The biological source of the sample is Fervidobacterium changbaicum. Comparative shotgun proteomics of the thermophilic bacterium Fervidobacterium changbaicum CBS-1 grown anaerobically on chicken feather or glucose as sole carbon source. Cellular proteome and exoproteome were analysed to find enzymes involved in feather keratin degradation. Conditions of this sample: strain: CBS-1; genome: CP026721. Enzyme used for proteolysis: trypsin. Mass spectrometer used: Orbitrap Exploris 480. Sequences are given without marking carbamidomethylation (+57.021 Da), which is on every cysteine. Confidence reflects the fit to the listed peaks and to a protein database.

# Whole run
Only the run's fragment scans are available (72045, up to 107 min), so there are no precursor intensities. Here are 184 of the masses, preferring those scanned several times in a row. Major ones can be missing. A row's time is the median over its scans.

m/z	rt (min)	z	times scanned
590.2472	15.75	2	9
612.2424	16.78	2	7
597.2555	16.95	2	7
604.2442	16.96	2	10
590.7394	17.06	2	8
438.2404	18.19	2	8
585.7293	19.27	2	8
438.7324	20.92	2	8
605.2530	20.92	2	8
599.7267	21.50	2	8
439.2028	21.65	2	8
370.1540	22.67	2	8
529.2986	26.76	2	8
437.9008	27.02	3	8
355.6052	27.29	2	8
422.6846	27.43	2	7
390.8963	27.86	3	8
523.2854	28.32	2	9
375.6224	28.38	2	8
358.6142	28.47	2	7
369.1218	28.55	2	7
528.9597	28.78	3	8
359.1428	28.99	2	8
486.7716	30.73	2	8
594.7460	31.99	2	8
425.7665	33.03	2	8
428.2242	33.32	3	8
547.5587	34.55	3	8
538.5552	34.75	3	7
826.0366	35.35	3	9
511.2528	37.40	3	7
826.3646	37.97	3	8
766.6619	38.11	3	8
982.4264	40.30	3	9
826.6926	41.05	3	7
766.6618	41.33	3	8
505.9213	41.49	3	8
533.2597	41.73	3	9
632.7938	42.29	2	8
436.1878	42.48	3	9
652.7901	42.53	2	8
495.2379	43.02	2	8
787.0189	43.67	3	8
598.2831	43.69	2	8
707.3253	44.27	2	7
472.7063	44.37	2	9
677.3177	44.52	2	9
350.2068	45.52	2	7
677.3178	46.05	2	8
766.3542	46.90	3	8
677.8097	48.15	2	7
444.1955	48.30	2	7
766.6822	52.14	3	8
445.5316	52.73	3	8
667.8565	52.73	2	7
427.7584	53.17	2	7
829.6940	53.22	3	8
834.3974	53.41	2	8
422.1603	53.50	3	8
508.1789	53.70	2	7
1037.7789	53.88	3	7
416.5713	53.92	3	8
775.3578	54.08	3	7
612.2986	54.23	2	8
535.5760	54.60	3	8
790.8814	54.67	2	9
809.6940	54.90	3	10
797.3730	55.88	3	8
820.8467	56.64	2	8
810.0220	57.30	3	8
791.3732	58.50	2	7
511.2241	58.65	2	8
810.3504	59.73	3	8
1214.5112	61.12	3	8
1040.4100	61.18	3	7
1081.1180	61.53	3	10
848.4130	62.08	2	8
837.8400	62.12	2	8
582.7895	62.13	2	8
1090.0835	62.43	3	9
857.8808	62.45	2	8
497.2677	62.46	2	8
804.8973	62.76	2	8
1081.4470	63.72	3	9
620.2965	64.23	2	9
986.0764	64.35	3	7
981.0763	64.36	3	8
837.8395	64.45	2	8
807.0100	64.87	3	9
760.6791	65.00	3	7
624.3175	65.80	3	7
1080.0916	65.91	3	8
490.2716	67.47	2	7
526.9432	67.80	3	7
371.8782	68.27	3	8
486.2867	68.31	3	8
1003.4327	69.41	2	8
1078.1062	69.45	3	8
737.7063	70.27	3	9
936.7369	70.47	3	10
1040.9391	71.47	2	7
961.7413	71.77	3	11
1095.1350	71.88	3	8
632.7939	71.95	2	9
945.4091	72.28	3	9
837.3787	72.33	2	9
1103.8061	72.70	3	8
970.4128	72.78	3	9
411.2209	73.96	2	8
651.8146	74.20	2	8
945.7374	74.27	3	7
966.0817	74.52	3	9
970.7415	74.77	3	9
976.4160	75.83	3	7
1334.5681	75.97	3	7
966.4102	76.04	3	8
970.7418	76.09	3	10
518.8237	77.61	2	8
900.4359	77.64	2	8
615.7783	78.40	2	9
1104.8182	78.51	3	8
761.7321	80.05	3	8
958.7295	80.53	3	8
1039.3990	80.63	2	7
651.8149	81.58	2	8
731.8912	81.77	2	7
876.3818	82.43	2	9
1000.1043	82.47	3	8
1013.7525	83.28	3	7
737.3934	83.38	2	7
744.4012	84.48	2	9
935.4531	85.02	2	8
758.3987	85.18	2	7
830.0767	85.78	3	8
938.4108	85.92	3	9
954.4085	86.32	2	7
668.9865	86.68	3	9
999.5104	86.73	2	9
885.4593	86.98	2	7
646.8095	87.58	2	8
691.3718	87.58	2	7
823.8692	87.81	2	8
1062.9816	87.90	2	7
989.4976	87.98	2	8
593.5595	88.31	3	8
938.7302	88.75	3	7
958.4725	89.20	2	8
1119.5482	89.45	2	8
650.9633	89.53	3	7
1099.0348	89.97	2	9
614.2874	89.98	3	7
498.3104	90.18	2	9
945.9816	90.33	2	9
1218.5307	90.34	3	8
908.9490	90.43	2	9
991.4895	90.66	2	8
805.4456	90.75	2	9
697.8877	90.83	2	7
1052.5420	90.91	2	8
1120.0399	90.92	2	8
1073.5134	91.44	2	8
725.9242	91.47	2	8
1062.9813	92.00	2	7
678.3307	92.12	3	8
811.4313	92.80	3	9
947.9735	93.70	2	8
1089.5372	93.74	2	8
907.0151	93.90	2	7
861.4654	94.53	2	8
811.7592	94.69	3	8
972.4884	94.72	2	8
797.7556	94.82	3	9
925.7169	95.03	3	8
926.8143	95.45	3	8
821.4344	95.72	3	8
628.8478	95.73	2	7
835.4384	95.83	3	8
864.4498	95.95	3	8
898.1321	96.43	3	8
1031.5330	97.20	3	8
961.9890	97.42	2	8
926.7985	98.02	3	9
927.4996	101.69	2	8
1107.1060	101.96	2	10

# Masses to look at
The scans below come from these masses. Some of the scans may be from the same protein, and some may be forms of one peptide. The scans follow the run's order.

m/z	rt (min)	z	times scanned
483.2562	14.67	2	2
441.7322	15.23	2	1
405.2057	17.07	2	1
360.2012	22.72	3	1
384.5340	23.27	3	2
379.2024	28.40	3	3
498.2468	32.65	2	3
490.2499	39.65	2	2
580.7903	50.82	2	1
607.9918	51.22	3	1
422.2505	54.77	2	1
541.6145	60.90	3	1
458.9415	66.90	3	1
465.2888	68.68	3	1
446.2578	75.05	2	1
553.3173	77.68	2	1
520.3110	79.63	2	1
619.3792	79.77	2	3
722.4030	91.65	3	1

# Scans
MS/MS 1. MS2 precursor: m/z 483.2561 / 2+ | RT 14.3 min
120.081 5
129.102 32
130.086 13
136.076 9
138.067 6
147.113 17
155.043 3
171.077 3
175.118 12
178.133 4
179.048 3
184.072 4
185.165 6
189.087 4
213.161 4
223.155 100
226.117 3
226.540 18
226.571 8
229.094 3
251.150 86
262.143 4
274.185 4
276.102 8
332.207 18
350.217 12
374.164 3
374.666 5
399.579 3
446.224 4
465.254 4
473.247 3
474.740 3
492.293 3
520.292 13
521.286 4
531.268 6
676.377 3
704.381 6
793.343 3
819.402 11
Assigned peaks: {"147.11": "y1", "262.14": "y2", "446.22": "y4", "520.29": "b4", "704.38": "b6", "819.40": "b7", "129.10": "y1-H2O", "130.09": "y1-NH3", "492.29": "a4", "676.38": "a6", "474.74": "parent-NH3++", "136.08": "Y immonium"}
Possible sequences:
* RVTYPSDK [35%]
Source protein: ABC transporter substrate-binding protein (CBS1_05560, A0ABX5QRY7), if the peptide is right

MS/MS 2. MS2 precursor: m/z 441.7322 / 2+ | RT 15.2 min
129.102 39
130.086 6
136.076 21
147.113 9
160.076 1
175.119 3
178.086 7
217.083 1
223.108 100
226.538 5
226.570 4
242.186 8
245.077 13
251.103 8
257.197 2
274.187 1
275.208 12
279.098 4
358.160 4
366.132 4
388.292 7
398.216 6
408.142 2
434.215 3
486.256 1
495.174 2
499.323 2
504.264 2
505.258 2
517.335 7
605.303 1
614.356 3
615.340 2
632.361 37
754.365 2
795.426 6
Assigned peaks: {"147.11": "y1", "275.21": "y2", "388.29": "y3", "517.34": "y4", "632.36": "y5", "795.43": "y6", "398.22": "y6++", "251.10": "b2", "366.13": "b3", "495.17": "b4", "129.10": "y1-H2O", "130.09": "y1-NH3", "257.20": "y2-H2O", "499.32": "y4-H2O", "614.36": "y5-H2O", "615.34": "y5-NH3", "223.11": "a2", "217.08": "int(DE-CO)", "242.19": "int(LK)", "245.08": "int(DE)", "279.10": "int(YD)", "358.16": "int(DEL)", "408.14": "int(YDE)", "486.26": "int(DELK)", "136.08": "Y immonium"}
Possible sequences:
* SYDELKK [99%]
Source protein: ABC transporter substrate-binding protein (CBS1_05560, A0ABX5QRY7)

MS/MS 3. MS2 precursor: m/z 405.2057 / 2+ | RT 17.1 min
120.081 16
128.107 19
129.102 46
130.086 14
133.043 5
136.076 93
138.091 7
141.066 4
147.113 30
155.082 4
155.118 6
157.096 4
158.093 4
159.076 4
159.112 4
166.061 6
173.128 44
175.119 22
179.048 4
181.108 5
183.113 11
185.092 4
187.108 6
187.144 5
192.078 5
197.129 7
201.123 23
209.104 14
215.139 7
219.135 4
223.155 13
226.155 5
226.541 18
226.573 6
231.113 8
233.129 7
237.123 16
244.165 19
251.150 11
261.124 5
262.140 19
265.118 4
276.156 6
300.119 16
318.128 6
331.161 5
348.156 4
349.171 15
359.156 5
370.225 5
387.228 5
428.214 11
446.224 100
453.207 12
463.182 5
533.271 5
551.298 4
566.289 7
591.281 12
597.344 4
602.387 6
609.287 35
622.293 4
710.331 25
Assigned peaks: {"147.11": "y1", "262.14": "y2", "349.17": "y3", "446.22": "y4", "609.29": "y5", "710.33": "y6", "201.12": "b2", "129.10": "y1-H2O", "130.09": "y1-NH3", "331.16": "y3-H2O", "428.21": "y4-H2O", "591.28": "y5-H2O", "183.11": "b2-H2O", "173.13": "a2", "157.10": "int(PS-CO)", "185.09": "int(PS)", "233.13": "int(YP-CO)", "237.12": "int(TY-CO)", "261.12": "int(YP)", "265.12": "int(TY)", "300.12": "int(PSD)", "348.16": "int(YPS)", "463.18": "int(YPSD)", "136.08": "Y immonium"}
Possible sequences:
* VTYPSDK [99%]
Source protein: ABC transporter substrate-binding protein (CBS1_05560, A0ABX5QRY7)

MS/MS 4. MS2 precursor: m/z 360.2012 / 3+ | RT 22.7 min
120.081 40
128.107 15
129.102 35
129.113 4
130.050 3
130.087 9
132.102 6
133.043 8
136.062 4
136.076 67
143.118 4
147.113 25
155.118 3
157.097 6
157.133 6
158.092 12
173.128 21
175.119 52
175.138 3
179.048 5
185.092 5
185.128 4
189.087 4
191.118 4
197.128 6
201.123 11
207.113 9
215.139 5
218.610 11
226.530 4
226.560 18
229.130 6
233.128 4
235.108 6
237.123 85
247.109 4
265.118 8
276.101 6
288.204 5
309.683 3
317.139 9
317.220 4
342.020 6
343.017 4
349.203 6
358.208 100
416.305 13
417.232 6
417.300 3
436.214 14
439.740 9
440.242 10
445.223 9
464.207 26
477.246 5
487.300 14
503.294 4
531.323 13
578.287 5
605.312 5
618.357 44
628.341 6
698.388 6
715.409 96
Compared with scan 3, the neutral mass is about 269.18 Da heavier. Recurring here: scan 3's b2. Shifted by that mass: scan 3's y2 to 531.32 (y4 here), y3 to 618.36 (y5 here), y4 to 715.41 (y6 here).
Assigned peaks: {"175.12": "y1", "288.20": "y2", "531.32": "y4", "618.36": "y5", "309.68": "y5++", "715.41": "y6", "358.21": "y6++", "439.74": "y7++", "201.12": "b2", "158.09": "y1-NH3", "698.39": "y6-NH3", "349.20": "y6-H2O++", "173.13": "a2", "157.10": "int(PS-CO)", "185.09": "int(PS)", "237.12": "int(TY-CO)", "247.11": "int(TY-H2O)", "265.12": "int(TY)", "129.11": "R immonium", "136.08": "Y immonium", "440.24": "y7++ M+1"}
Possible sequences:
* VTYPSDKIR [99%]
Source protein: ABC transporter substrate-binding protein (CBS1_05560, A0ABX5QRY7)

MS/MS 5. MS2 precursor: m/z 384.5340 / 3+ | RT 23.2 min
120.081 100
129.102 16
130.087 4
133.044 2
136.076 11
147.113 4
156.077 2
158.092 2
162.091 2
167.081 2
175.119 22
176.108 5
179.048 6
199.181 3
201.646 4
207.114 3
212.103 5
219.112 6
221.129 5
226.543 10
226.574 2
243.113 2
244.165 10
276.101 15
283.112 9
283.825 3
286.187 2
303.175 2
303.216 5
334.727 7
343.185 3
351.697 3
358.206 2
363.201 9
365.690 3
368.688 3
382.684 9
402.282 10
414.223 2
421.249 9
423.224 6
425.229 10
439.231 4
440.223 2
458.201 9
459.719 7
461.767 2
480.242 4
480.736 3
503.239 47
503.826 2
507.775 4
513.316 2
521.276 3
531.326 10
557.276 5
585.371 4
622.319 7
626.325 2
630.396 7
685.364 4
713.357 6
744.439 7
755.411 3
Assigned peaks: {"175.12": "y1", "303.22": "y2", "402.28": "y3", "201.65": "y3++", "531.33": "y4", "630.40": "y5", "744.44": "y6", "421.25": "y7++", "158.09": "y1-NH3", "286.19": "y2-NH3", "513.32": "y4-H2O", "557.28": "b5-CH4SO", "480.24": "b8-H2O++", "283.11": "a2", "363.20": "parent-CH4SO+++", "136.08": "Y immonium"}
Possible sequences:
* M[Oxidation]YPNVEVKR [99%]
Source protein: ABC transporter substrate-binding protein (CBS1_05560, A0ABX5QRY7)

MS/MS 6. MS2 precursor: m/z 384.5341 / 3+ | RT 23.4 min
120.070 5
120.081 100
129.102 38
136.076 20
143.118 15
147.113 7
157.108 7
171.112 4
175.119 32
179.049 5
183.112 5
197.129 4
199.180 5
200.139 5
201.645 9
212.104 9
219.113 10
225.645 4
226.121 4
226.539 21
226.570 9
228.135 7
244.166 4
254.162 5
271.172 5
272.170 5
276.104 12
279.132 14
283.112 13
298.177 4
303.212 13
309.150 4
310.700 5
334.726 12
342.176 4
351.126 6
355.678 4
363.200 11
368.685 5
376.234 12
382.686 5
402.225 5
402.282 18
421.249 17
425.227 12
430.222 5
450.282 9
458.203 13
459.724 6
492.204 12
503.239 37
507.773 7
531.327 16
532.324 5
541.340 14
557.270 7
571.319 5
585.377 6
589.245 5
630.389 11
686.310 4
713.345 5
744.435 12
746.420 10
The same precursor as scan 5 and at about the same time. The peaks in common include that scan's y1, y2, y3, y3++, y4, y5, y6 and y7++.
Assigned peaks: {"175.12": "y1", "303.21": "y2", "402.28": "y3", "201.65": "y3++", "531.33": "y4", "630.39": "y5", "744.44": "y6", "421.25": "y7++", "157.11": "y1-H2O", "458.20": "b4-CH4SO", "557.27": "b5-CH4SO", "686.31": "b6-CH4SO", "283.11": "a2", "363.20": "parent-CH4SO+++", "136.08": "Y immonium"}
Possible sequences:
* M[Oxidation]YPNVEVKR [99%]
Source protein: ABC transporter substrate-binding protein (CBS1_05560, A0ABX5QRY7)

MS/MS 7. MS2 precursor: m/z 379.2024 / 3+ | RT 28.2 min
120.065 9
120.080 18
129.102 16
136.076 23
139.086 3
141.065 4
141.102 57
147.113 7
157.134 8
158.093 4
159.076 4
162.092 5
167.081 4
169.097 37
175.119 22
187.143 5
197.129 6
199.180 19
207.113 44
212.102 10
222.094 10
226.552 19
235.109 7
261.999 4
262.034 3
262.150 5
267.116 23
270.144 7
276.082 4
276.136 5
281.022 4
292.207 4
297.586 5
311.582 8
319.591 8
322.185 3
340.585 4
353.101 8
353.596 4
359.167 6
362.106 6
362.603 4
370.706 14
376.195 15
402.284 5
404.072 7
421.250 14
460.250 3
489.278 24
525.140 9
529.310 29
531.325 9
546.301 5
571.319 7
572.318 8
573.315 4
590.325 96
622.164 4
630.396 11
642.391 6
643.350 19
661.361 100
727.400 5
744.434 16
Against scan 5, the neutral mass is about 15.99 Da lighter. The peaks in common include scan 5's y1, y3, y4, y5, y6 and y7++.
Assigned peaks: {"175.12": "y1", "402.28": "y3", "531.33": "y4", "630.40": "y5", "744.43": "y6", "421.25": "y7++", "158.09": "y1-NH3", "267.12": "a2", "136.08": "Y immonium"}
Possible sequences:
* MYPNVEVKR [99%]
Source protein: ABC transporter substrate-binding protein (CBS1_05560, A0ABX5QRY7)

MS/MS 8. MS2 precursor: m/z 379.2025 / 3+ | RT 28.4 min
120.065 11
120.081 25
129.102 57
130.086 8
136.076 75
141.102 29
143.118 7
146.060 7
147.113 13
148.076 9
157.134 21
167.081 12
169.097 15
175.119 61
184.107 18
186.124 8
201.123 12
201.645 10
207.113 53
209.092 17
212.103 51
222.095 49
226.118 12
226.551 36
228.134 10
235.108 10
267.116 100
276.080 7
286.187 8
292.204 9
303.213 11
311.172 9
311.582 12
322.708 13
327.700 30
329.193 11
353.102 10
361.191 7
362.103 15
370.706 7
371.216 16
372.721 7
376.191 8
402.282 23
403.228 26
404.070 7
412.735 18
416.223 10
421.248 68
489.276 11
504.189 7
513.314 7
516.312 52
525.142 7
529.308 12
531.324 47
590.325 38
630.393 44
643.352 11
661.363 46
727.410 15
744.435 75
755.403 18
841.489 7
Same precursor as scan 7 and at about the same time. The peaks in common include scan 7's y1, y3, y4, y5, y6 and y7++.
Assigned peaks: {"175.12": "y1", "303.21": "y2", "402.28": "y3", "201.65": "y3++", "531.32": "y4", "630.39": "y5", "744.44": "y6", "372.72": "y6++", "841.49": "y7", "421.25": "y7++", "286.19": "y2-NH3", "513.31": "y4-H2O", "727.41": "y6-NH3", "412.74": "y7-NH3++", "267.12": "a2", "311.17": "int(PNV)", "136.08": "Y immonium"}
Possible sequences:
* MYPNVEVKR [99%]
Source protein: ABC transporter substrate-binding protein (CBS1_05560, A0ABX5QRY7)
Probable co-eluting peptide: LNLSPGR/2 at m/z 378.72, with b2 228.13, y3 329.19, y4 416.22, y5 529.31, y6 643.35

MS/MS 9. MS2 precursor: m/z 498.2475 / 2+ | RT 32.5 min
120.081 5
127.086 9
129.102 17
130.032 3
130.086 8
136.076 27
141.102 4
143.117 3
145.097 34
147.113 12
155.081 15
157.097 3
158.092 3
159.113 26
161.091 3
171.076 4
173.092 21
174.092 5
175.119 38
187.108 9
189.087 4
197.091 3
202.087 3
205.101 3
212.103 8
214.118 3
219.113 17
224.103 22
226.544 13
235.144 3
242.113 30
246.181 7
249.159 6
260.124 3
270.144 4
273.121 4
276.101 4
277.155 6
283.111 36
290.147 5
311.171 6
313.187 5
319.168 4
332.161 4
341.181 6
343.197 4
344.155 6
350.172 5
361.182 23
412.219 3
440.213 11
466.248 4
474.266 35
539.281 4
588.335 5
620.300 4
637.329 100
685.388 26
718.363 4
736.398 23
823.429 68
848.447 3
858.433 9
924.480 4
Compared with scan 5, this peptide measures about 156.10 Da lighter. Moved by the same mass, divided by the ion's charge: that scan's y2 to 147.11 (y1 here), y3 to 246.18 (y2 here), y6 to 588.34 (y5 here), y7++ to 343.20 (y6++ here).
Assigned peaks: {"147.11": "y1", "246.18": "y2", "588.34": "y5", "685.39": "y6", "343.20": "y6++", "848.45": "y7", "129.10": "y1-H2O", "130.09": "y1-NH3", "283.11": "a2", "466.25": "parent-CH4SO++", "136.08": "Y immonium"}
Possible sequences:
* M[Oxidation]YPNVEVK [99%]
Source protein: ABC transporter substrate-binding protein (CBS1_05560, A0ABX5QRY7)

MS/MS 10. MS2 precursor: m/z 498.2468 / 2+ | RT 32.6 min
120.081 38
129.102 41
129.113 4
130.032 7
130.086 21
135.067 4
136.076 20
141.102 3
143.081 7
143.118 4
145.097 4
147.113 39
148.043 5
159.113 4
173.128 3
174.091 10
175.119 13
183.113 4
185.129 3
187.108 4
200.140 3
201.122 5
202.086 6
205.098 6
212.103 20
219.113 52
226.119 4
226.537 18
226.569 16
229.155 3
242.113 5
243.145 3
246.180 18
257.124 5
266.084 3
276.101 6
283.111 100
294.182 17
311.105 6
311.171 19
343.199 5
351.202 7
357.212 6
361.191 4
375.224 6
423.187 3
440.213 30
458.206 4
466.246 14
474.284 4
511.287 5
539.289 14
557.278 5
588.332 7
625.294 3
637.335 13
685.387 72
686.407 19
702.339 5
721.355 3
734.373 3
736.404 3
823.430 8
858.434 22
Same precursor as scan 9 and at about the same time. The peaks in common include that scan's y1, y2, y5, y6 and y6++.
Assigned peaks: {"147.11": "y1", "246.18": "y2", "375.22": "y3", "588.33": "y5", "685.39": "y6", "343.20": "y6++", "311.11": "b2", "129.10": "y1-H2O", "130.09": "y1-NH3", "229.16": "y2-NH3", "357.21": "y3-H2O", "283.11": "a2", "466.25": "parent-CH4SO++", "311.17": "int(PNV)", "440.21": "int(PNVE)", "136.08": "Y immonium"}
Possible sequences:
* M[Oxidation]YPNVEVK [99%]
Source protein: ABC transporter substrate-binding protein (CBS1_05560, A0ABX5QRY7)

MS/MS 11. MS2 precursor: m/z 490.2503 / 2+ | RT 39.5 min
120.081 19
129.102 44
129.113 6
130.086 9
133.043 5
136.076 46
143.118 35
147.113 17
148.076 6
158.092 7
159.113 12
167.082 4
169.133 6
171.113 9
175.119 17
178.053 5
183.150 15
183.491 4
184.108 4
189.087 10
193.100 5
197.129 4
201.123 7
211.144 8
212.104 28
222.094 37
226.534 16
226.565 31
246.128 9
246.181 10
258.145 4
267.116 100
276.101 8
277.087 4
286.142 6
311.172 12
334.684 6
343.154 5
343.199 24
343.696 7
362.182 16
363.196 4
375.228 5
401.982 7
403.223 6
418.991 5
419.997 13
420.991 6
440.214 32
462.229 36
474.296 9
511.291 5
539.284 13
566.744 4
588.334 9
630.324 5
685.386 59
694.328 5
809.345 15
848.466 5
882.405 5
Against scan 10, the neutral mass is about 15.99 Da lighter. The peaks in common include that scan's y1, y2, y3, y5, y6 and y6++.
Assigned peaks: {"147.11": "y1", "246.18": "y2", "375.23": "y3", "474.30": "y4", "588.33": "y5", "685.39": "y6", "343.20": "y6++", "848.47": "y7", "129.10": "y1-H2O", "130.09": "y1-NH3", "334.68": "y6-NH3++", "267.12": "a2", "311.17": "int(PNV)", "440.21": "int(PNVE)", "539.28": "int(PNVEV)", "136.08": "Y immonium"}
Possible sequences:
* MYPNVEVK [99%]
Source protein: ABC transporter substrate-binding protein (CBS1_05560, A0ABX5QRY7)

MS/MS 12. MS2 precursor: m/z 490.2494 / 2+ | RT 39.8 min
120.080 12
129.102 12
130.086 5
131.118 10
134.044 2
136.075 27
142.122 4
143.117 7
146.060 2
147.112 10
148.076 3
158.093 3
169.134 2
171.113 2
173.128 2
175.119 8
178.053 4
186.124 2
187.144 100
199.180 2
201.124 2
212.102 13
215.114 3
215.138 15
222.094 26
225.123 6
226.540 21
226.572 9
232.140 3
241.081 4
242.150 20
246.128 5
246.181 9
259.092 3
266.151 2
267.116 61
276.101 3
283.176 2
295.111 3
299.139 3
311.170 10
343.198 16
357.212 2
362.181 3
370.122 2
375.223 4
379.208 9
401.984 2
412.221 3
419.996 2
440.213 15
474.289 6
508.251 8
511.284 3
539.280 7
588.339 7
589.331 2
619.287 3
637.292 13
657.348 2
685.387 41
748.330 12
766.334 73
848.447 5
The same precursor as scan 11 and at about the same time. Shared peaks include scan 11's y1, y2, y3, y4, y5, y6, y6++ and y7.
Assigned peaks: {"147.11": "y1", "246.18": "y2", "375.22": "y3", "474.29": "y4", "588.34": "y5", "685.39": "y6", "343.20": "y6++", "848.45": "y7", "295.11": "b2", "129.10": "y1-H2O", "130.09": "y1-NH3", "357.21": "y3-H2O", "267.12": "a2", "311.17": "int(PNV)", "440.21": "int(PNVE)", "539.28": "int(PNVEV)", "136.08": "Y immonium"}
Possible sequences:
* MYPNVEVK [99%]
Source protein: ABC transporter substrate-binding protein (CBS1_05560, A0ABX5QRY7)

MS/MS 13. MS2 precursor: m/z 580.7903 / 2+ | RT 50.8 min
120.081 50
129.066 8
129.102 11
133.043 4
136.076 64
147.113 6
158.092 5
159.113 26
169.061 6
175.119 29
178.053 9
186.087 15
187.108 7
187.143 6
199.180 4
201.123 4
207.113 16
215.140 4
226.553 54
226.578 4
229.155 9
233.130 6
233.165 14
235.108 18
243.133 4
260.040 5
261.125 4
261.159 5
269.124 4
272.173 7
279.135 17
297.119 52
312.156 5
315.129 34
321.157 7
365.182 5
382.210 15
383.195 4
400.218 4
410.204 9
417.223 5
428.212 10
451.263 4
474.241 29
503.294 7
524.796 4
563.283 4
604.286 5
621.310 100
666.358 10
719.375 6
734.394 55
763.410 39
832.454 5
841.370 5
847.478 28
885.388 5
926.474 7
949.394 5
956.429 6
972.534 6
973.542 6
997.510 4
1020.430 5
Assigned peaks: {"175.12": "y1", "503.29": "y4", "666.36": "y5", "763.41": "y6", "382.21": "y6++", "926.47": "y7", "997.51": "y8", "235.11": "b2", "158.09": "y1-NH3", "207.11": "a2", "136.08": "Y immonium"}
Possible sequences:
* YAYPYITNR [99%]
Source protein: ABC transporter substrate-binding protein (CBS1_05560, A0ABX5QRY7)

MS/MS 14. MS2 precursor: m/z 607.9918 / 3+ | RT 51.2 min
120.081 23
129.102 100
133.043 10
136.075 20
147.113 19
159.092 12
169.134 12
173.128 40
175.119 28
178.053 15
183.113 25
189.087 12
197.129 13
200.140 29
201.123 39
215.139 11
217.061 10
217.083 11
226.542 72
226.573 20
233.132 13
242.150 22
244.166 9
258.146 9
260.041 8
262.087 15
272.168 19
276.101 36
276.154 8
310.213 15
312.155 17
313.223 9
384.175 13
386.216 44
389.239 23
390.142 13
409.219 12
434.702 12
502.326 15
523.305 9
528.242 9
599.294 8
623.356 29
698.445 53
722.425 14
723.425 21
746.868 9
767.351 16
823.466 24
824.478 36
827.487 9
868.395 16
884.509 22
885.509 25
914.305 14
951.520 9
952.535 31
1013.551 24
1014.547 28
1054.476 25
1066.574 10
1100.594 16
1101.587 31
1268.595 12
Assigned peaks: {"175.12": "y1", "386.22": "y3", "767.35": "y6", "384.18": "y6++", "868.40": "y7", "434.70": "y7++", "1054.48": "y8", "1268.60": "y10", "200.14": "b2", "313.22": "b3", "746.87": "y12-NH3++", "183.11": "b2-NH3", "159.09": "W immonium"}
Possible sequences:
* AKIQITIWTHEDPNR [99%]
Source protein: ABC transporter substrate-binding protein (CBS1_05560, A0ABX5QRY7)

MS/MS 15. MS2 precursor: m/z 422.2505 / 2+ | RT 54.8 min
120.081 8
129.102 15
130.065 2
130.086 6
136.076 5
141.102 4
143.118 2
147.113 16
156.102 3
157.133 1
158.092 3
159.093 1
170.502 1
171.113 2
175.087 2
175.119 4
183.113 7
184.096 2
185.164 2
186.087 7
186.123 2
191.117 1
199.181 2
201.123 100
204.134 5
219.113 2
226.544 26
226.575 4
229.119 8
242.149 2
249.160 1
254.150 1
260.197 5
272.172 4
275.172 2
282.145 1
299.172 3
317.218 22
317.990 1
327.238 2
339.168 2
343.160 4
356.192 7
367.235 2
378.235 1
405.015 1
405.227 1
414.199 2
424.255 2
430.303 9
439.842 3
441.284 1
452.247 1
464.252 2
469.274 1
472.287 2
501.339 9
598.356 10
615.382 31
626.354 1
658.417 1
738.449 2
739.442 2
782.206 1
Assigned peaks: {"147.11": "y1", "260.20": "y2", "317.22": "y3", "430.30": "y4", "501.34": "y5", "615.38": "y6", "229.12": "b2", "343.16": "b3", "414.20": "b4", "129.10": "y1-H2O", "130.09": "y1-NH3", "598.36": "y6-NH3", "201.12": "a2", "143.12": "int(IG-CO)", "158.09": "int(NA-CO)", "171.11": "int(IG)", "186.09": "int(NA)", "242.15": "int(AIG)", "299.17": "int(LNA)", "356.19": "int(NAIG)", "159.09": "int(NA-CO) M+1"}
Possible sequences:
* DLNAIGLK [99%]
Source protein: ABC transporter substrate-binding protein (CBS1_05560, A0ABX5QRY7)

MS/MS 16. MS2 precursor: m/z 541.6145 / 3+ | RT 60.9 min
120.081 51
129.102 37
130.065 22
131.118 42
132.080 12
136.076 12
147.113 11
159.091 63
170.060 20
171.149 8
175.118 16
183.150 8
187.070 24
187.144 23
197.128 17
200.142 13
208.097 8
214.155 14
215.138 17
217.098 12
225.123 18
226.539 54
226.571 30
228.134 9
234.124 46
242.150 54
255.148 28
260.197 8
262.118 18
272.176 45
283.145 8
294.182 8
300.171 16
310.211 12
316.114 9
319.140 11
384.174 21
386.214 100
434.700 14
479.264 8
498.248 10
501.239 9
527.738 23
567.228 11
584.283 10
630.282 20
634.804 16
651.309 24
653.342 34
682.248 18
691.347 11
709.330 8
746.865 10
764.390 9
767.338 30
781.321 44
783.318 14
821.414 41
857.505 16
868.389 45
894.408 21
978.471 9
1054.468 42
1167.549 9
Against scan 14, the neutral mass is about 199.13 Da lighter. Shared peaks include scan 14's y1, y3, y6, y6++, y7, y7++ and y8.
Assigned peaks: {"175.12": "y1", "386.21": "y3", "501.24": "y4", "630.28": "y5", "767.34": "y6", "384.17": "y6++", "868.39": "y7", "434.70": "y7++", "1054.47": "y8", "527.74": "y8++", "1167.55": "y9", "584.28": "y9++", "634.80": "y10++", "691.35": "y11++", "242.15": "b2", "746.87": "y12-NH3++", "225.12": "b2-NH3", "214.16": "a2", "159.09": "W immonium"}
Possible sequences:
* IQITIWTHEDPNR [99%]
Source protein: ABC transporter substrate-binding protein (CBS1_05560, A0ABX5QRY7)
Probable co-eluting peptide: WLVDECMK/2 at m/z 540.75, with y1 147.11, b2 300.17, y4 567.23, y5 682.25, y6 781.32, y7 894.41

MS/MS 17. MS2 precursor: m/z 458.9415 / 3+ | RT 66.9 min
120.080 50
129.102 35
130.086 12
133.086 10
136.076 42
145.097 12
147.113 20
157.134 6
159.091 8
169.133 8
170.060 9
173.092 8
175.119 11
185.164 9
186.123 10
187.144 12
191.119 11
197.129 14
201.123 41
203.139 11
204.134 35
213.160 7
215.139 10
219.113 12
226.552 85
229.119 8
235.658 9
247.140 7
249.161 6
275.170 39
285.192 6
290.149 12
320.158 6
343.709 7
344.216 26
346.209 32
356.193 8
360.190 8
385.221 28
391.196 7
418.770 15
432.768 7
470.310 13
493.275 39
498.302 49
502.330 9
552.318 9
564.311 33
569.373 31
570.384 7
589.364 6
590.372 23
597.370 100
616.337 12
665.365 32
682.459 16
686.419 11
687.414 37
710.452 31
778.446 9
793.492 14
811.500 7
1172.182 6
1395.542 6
Assigned peaks: {"147.11": "y1", "204.13": "y2", "275.17": "y3", "346.21": "y4", "493.28": "y5", "247.14": "y5++", "564.31": "y6", "665.37": "y7", "778.45": "y8", "385.22": "b3", "498.30": "b4", "597.37": "b5", "710.45": "b6", "811.50": "b7", "129.10": "y1-H2O", "130.09": "y1-NH3", "186.12": "y2-H2O", "793.49": "b7-H2O", "432.77": "b8-H2O++", "470.31": "a4", "569.37": "a5", "682.46": "a6", "145.10": "int(TA-CO)", "173.09": "int(TA)", "185.16": "int(IV-CO)", "187.14": "int(LT-CO)", "191.12": "int(AF-CO)", "197.13": "int(LT-H2O)", "201.12": "int(DI-CO)", "213.16": "int(IV)", "215.14": "int(LT)", "219.11": "int(AF)", "229.12": "int(DI)", "290.15": "int(AFA)", "320.16": "int(TAF)", "391.20": "int(TAFA)", "120.08": "F immonium"}
Possible sequences:
* IRDIVLTAFAAGK [99%]
Source protein: ABC transporter substrate-binding protein (CBS1_05560, A0ABX5QRY7)

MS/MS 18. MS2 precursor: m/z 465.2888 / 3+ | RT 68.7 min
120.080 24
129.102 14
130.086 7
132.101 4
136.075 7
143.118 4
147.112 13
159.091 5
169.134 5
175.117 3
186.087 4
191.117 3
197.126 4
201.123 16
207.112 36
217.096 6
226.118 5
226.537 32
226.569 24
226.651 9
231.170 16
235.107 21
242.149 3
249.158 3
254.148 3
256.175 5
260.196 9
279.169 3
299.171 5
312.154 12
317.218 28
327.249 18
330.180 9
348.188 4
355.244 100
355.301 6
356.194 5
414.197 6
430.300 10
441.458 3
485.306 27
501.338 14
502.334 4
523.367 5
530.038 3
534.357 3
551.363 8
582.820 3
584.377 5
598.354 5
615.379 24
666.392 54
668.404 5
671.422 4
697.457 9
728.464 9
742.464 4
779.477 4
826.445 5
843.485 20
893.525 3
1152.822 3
Relative to scan 15, the neutral mass is about 550.36 Da heavier. The peaks in common include scan 15's y1, y2, y3, y4, y5 and y6. Shifted by that mass: that scan's b2 to 779.48 (b7 here), b3 to 893.53 (b8 here).
Assigned peaks: {"147.11": "y1", "260.20": "y2", "317.22": "y3", "430.30": "y4", "501.34": "y5", "615.38": "y6", "728.46": "y7", "843.49": "y8", "256.18": "b2", "355.24": "b3", "226.65": "b4++", "551.36": "b5", "666.39": "b6", "779.48": "b7", "893.53": "b8", "129.10": "y1-H2O", "130.09": "y1-NH3", "598.35": "y6-NH3", "120.08": "b2-NH3++", "327.25": "a3", "523.37": "a5", "169.13": "int(VP-CO)", "186.09": "int(NA)", "197.13": "int(VP)", "242.15": "int(AIG)", "299.17": "int(LNA)", "312.15": "int(PVD)", "356.19": "int(NAIG)", "414.20": "int(DLNA)"}
Possible sequences:
* RVVPVDLNAIGLK [99%]
Source protein: ABC transporter substrate-binding protein (CBS1_05560, A0ABX5QRY7)

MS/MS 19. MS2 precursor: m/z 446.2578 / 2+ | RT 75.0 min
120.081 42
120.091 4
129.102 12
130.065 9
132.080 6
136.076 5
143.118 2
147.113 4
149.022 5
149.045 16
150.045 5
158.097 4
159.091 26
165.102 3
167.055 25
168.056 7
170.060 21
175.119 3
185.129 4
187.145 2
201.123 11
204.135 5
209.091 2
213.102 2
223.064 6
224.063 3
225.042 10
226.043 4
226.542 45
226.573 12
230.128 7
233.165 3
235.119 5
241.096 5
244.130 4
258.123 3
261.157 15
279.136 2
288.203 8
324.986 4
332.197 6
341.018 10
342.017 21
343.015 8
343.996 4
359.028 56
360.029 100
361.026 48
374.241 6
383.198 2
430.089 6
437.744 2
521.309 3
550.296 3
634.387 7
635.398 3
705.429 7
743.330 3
Assigned peaks: {"147.11": "y1", "261.16": "y2", "374.24": "y3", "521.31": "y4", "634.39": "y5", "705.43": "y6", "258.12": "b2", "129.10": "y1-H2O", "244.13": "y2-NH3", "230.13": "a2", "437.74": "parent-NH3++", "120.08": "F immonium", "159.09": "W immonium"}
Possible sequences:
* WALFINK [95%]
Source protein: ABC transporter substrate-binding protein (CBS1_05560, A0ABX5QRY7)

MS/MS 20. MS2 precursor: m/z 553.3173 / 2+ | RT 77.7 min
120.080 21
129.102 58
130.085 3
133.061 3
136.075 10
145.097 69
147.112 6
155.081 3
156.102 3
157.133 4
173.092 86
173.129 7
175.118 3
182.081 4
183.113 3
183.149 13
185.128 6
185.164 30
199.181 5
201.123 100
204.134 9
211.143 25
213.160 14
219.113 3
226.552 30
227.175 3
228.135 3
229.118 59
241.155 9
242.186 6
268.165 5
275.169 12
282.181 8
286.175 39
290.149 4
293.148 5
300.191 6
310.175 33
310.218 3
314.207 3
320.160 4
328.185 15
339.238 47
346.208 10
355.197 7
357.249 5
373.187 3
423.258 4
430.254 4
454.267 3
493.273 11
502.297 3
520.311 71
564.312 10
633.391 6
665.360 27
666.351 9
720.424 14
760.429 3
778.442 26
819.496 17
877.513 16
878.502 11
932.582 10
Against scan 17, the neutral mass is about 269.18 Da lighter. Shared peaks include scan 17's y1, y2, y3, y4, y5, y6, y7 and y8. Moved by the same mass: that scan's b4 to 229.12 (b2 here), b5 to 328.19 (b3 here).
Assigned peaks: {"147.11": "y1", "204.13": "y2", "275.17": "y3", "346.21": "y4", "493.27": "y5", "564.31": "y6", "665.36": "y7", "778.44": "y8", "877.51": "y9", "229.12": "b2", "328.19": "b3", "760.43": "b7", "129.10": "y1-H2O", "130.09": "y1-NH3", "430.25": "y9-H2O++", "310.18": "b3-H2O", "423.26": "b4-H2O", "201.12": "a2", "300.19": "a3", "268.17": "int(LTA-H2O)", "286.18": "int(LTA)", "290.15": "int(AFA)", "314.21": "int(VLT)", "320.16": "int(TAF)", "120.08": "F immonium"}
Possible sequences:
* DIVLTAFAAGK [99%]
Source protein: ABC transporter substrate-binding protein (CBS1_05560, A0ABX5QRY7)

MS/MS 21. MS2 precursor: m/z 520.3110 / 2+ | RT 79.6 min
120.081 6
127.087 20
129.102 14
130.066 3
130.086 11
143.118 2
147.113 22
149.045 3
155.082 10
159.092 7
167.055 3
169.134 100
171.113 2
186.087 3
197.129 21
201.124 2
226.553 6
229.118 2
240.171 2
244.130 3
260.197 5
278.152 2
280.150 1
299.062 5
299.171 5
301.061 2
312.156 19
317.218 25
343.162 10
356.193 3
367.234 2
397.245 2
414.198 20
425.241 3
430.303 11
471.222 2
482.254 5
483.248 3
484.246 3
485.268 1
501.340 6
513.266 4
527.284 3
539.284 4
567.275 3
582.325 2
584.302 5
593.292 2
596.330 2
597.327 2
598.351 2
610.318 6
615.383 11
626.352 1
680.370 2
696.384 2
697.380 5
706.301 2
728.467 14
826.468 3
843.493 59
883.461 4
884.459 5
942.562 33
Relative to scan 15, the neutral mass is about 196.12 Da heavier. Recurring here: that scan's y1, y2, y3, y4, y5 and y6. Shifted by that mass: scan 15's b2 to 425.24 (b4 here), b3 to 539.28 (b5 here), b4 to 610.32 (b6 here).
Assigned peaks: {"147.11": "y1", "260.20": "y2", "317.22": "y3", "430.30": "y4", "501.34": "y5", "615.38": "y6", "728.47": "y7", "843.49": "y8", "942.56": "y9", "197.13": "b2", "312.16": "b3", "425.24": "b4", "539.28": "b5", "610.32": "b6", "129.10": "y1-H2O", "130.09": "y1-NH3", "598.35": "y6-NH3", "826.47": "y8-NH3", "593.29": "b6-NH3", "169.13": "a2", "397.25": "a4", "582.33": "a6", "143.12": "int(IG-CO)", "171.11": "int(IG)", "186.09": "int(NA)", "201.12": "int(DL-CO)", "229.12": "int(DL)", "299.17": "int(LNA)", "343.16": "int(DLN)", "356.19": "int(NAIG)", "414.20": "int(DLNA)"}
Possible sequences:
* PVDLNAIGLK [99%]
Source protein: ABC transporter substrate-binding protein (CBS1_05560, A0ABX5QRY7)

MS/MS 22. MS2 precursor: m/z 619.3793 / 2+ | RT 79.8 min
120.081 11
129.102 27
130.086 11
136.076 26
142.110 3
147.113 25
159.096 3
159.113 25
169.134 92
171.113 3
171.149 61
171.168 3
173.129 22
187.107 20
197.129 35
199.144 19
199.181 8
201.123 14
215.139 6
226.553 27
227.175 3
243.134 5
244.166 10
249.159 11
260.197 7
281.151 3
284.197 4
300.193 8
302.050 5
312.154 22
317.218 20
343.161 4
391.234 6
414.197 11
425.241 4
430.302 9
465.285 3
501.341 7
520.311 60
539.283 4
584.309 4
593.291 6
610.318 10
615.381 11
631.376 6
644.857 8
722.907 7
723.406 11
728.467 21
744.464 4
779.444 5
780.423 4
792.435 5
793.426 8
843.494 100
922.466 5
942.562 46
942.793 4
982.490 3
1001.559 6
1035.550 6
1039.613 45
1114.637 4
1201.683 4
Compared with scan 18, this peptide measures about 156.10 Da lighter. Recurring here: scan 18's y1, y2, y3, y4, y5, y6, y7 and y8. Moved by the same mass: that scan's b3 to 199.14 (b2 here).
Assigned peaks: {"147.11": "y1", "260.20": "y2", "317.22": "y3", "430.30": "y4", "501.34": "y5", "615.38": "y6", "728.47": "y7", "843.49": "y8", "942.56": "y9", "1039.61": "y10", "520.31": "y10++", "199.14": "b2", "129.10": "y1-H2O", "130.09": "y1-NH3", "300.19": "y3-NH3", "171.15": "a2", "169.13": "int(VP-CO)", "171.11": "int(IG)", "197.13": "int(VP)", "284.20": "int(IGL)", "312.15": "int(PVD)", "343.16": "int(DLN)", "414.20": "int(DLNA)", "425.24": "int(PVDL)", "539.28": "int(PVDLN)", "610.32": "int(PVDLNA)"}
Possible sequences:
* VVPVDLNAIGLK [99%]
Source protein: ABC transporter substrate-binding protein (CBS1_05560, A0ABX5QRY7)

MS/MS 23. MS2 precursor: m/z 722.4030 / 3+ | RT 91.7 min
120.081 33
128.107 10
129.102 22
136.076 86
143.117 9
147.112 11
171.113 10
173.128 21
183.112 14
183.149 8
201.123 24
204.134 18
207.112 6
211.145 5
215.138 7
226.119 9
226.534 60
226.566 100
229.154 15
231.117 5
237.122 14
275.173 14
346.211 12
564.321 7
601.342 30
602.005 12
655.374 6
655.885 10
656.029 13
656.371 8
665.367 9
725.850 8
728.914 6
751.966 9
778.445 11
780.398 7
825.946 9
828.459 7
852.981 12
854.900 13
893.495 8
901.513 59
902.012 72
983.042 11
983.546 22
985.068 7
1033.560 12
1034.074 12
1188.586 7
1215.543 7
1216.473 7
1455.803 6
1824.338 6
Against scan 17, this peptide measures about 790.38 Da heavier. Recurring here: scan 17's y1, y2, y3, y4, y6, y7 and y8.
Assigned peaks: {"147.11": "y1", "204.13": "y2", "275.17": "y3", "346.21": "y4", "564.32": "y6", "665.37": "y7", "778.45": "y8", "751.97": "y14++", "852.98": "y16++", "901.51": "y17++", "601.34": "y17+++", "983.04": "y18++", "1033.56": "y19++", "201.12": "b2", "129.10": "y1-H2O", "183.11": "b2-H2O", "828.46": "b15-NH3++", "173.13": "a2", "215.14": "int(LT)", "120.08": "F immonium", "136.08": "Y immonium", "902.01": "y17++ M+1", "983.55": "y18++ M+1"}
Possible sequences:
* VTYPSDKIRDIVLTAFAAGK [99%]
Source protein: ABC transporter substrate-binding protein (CBS1_05560, A0ABX5QRY7)

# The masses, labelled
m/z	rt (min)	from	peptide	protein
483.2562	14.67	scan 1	RVTYPSDK (only a guess)	ABC transporter substrate-binding protein (A0ABX5QRY7), if the peptide is right
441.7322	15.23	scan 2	SYDELKK	ABC transporter substrate-binding protein (A0ABX5QRY7)
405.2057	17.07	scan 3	VTYPSDK	ABC transporter substrate-binding protein (A0ABX5QRY7)
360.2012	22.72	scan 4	VTYPSDKIR	ABC transporter substrate-binding protein (A0ABX5QRY7)
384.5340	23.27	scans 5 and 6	M[Oxidation]YPNVEVKR	ABC transporter substrate-binding protein (A0ABX5QRY7)
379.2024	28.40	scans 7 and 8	MYPNVEVKR	ABC transporter substrate-binding protein (A0ABX5QRY7)
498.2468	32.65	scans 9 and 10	M[Oxidation]YPNVEVK	ABC transporter substrate-binding protein (A0ABX5QRY7)
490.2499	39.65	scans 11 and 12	MYPNVEVK	ABC transporter substrate-binding protein (A0ABX5QRY7)
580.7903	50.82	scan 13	YAYPYITNR	ABC transporter substrate-binding protein (A0ABX5QRY7)
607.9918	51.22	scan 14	AKIQITIWTHEDPNR	ABC transporter substrate-binding protein (A0ABX5QRY7)
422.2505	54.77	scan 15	DLNAIGLK	ABC transporter substrate-binding protein (A0ABX5QRY7)
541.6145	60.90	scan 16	IQITIWTHEDPNR	ABC transporter substrate-binding protein (A0ABX5QRY7)
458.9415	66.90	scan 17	IRDIVLTAFAAGK	ABC transporter substrate-binding protein (A0ABX5QRY7)
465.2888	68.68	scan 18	RVVPVDLNAIGLK	ABC transporter substrate-binding protein (A0ABX5QRY7)
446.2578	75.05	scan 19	WALFINK	ABC transporter substrate-binding protein (A0ABX5QRY7)
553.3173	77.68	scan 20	DIVLTAFAAGK	ABC transporter substrate-binding protein (A0ABX5QRY7)
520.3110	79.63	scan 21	PVDLNAIGLK	ABC transporter substrate-binding protein (A0ABX5QRY7)
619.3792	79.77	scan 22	VVPVDLNAIGLK	ABC transporter substrate-binding protein (A0ABX5QRY7)
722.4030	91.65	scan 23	VTYPSDKIRDIVLTAFAAGK	ABC transporter substrate-binding protein (A0ABX5QRY7)

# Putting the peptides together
- Scans 2, 3, 4, 5, 6, 7, 8, 9, 10, 11, 12, 13, 14, 15, 16, 17, 18, 19, 20, 21, 22 and 23: 16 peptides of ABC transporter substrate-binding protein (CBS1_05560, A0ABX5QRY7). These scans cover residues 20-34, 48-76, 87-115 and 141-147 of its 421 residues. Scan 1 may belong here too.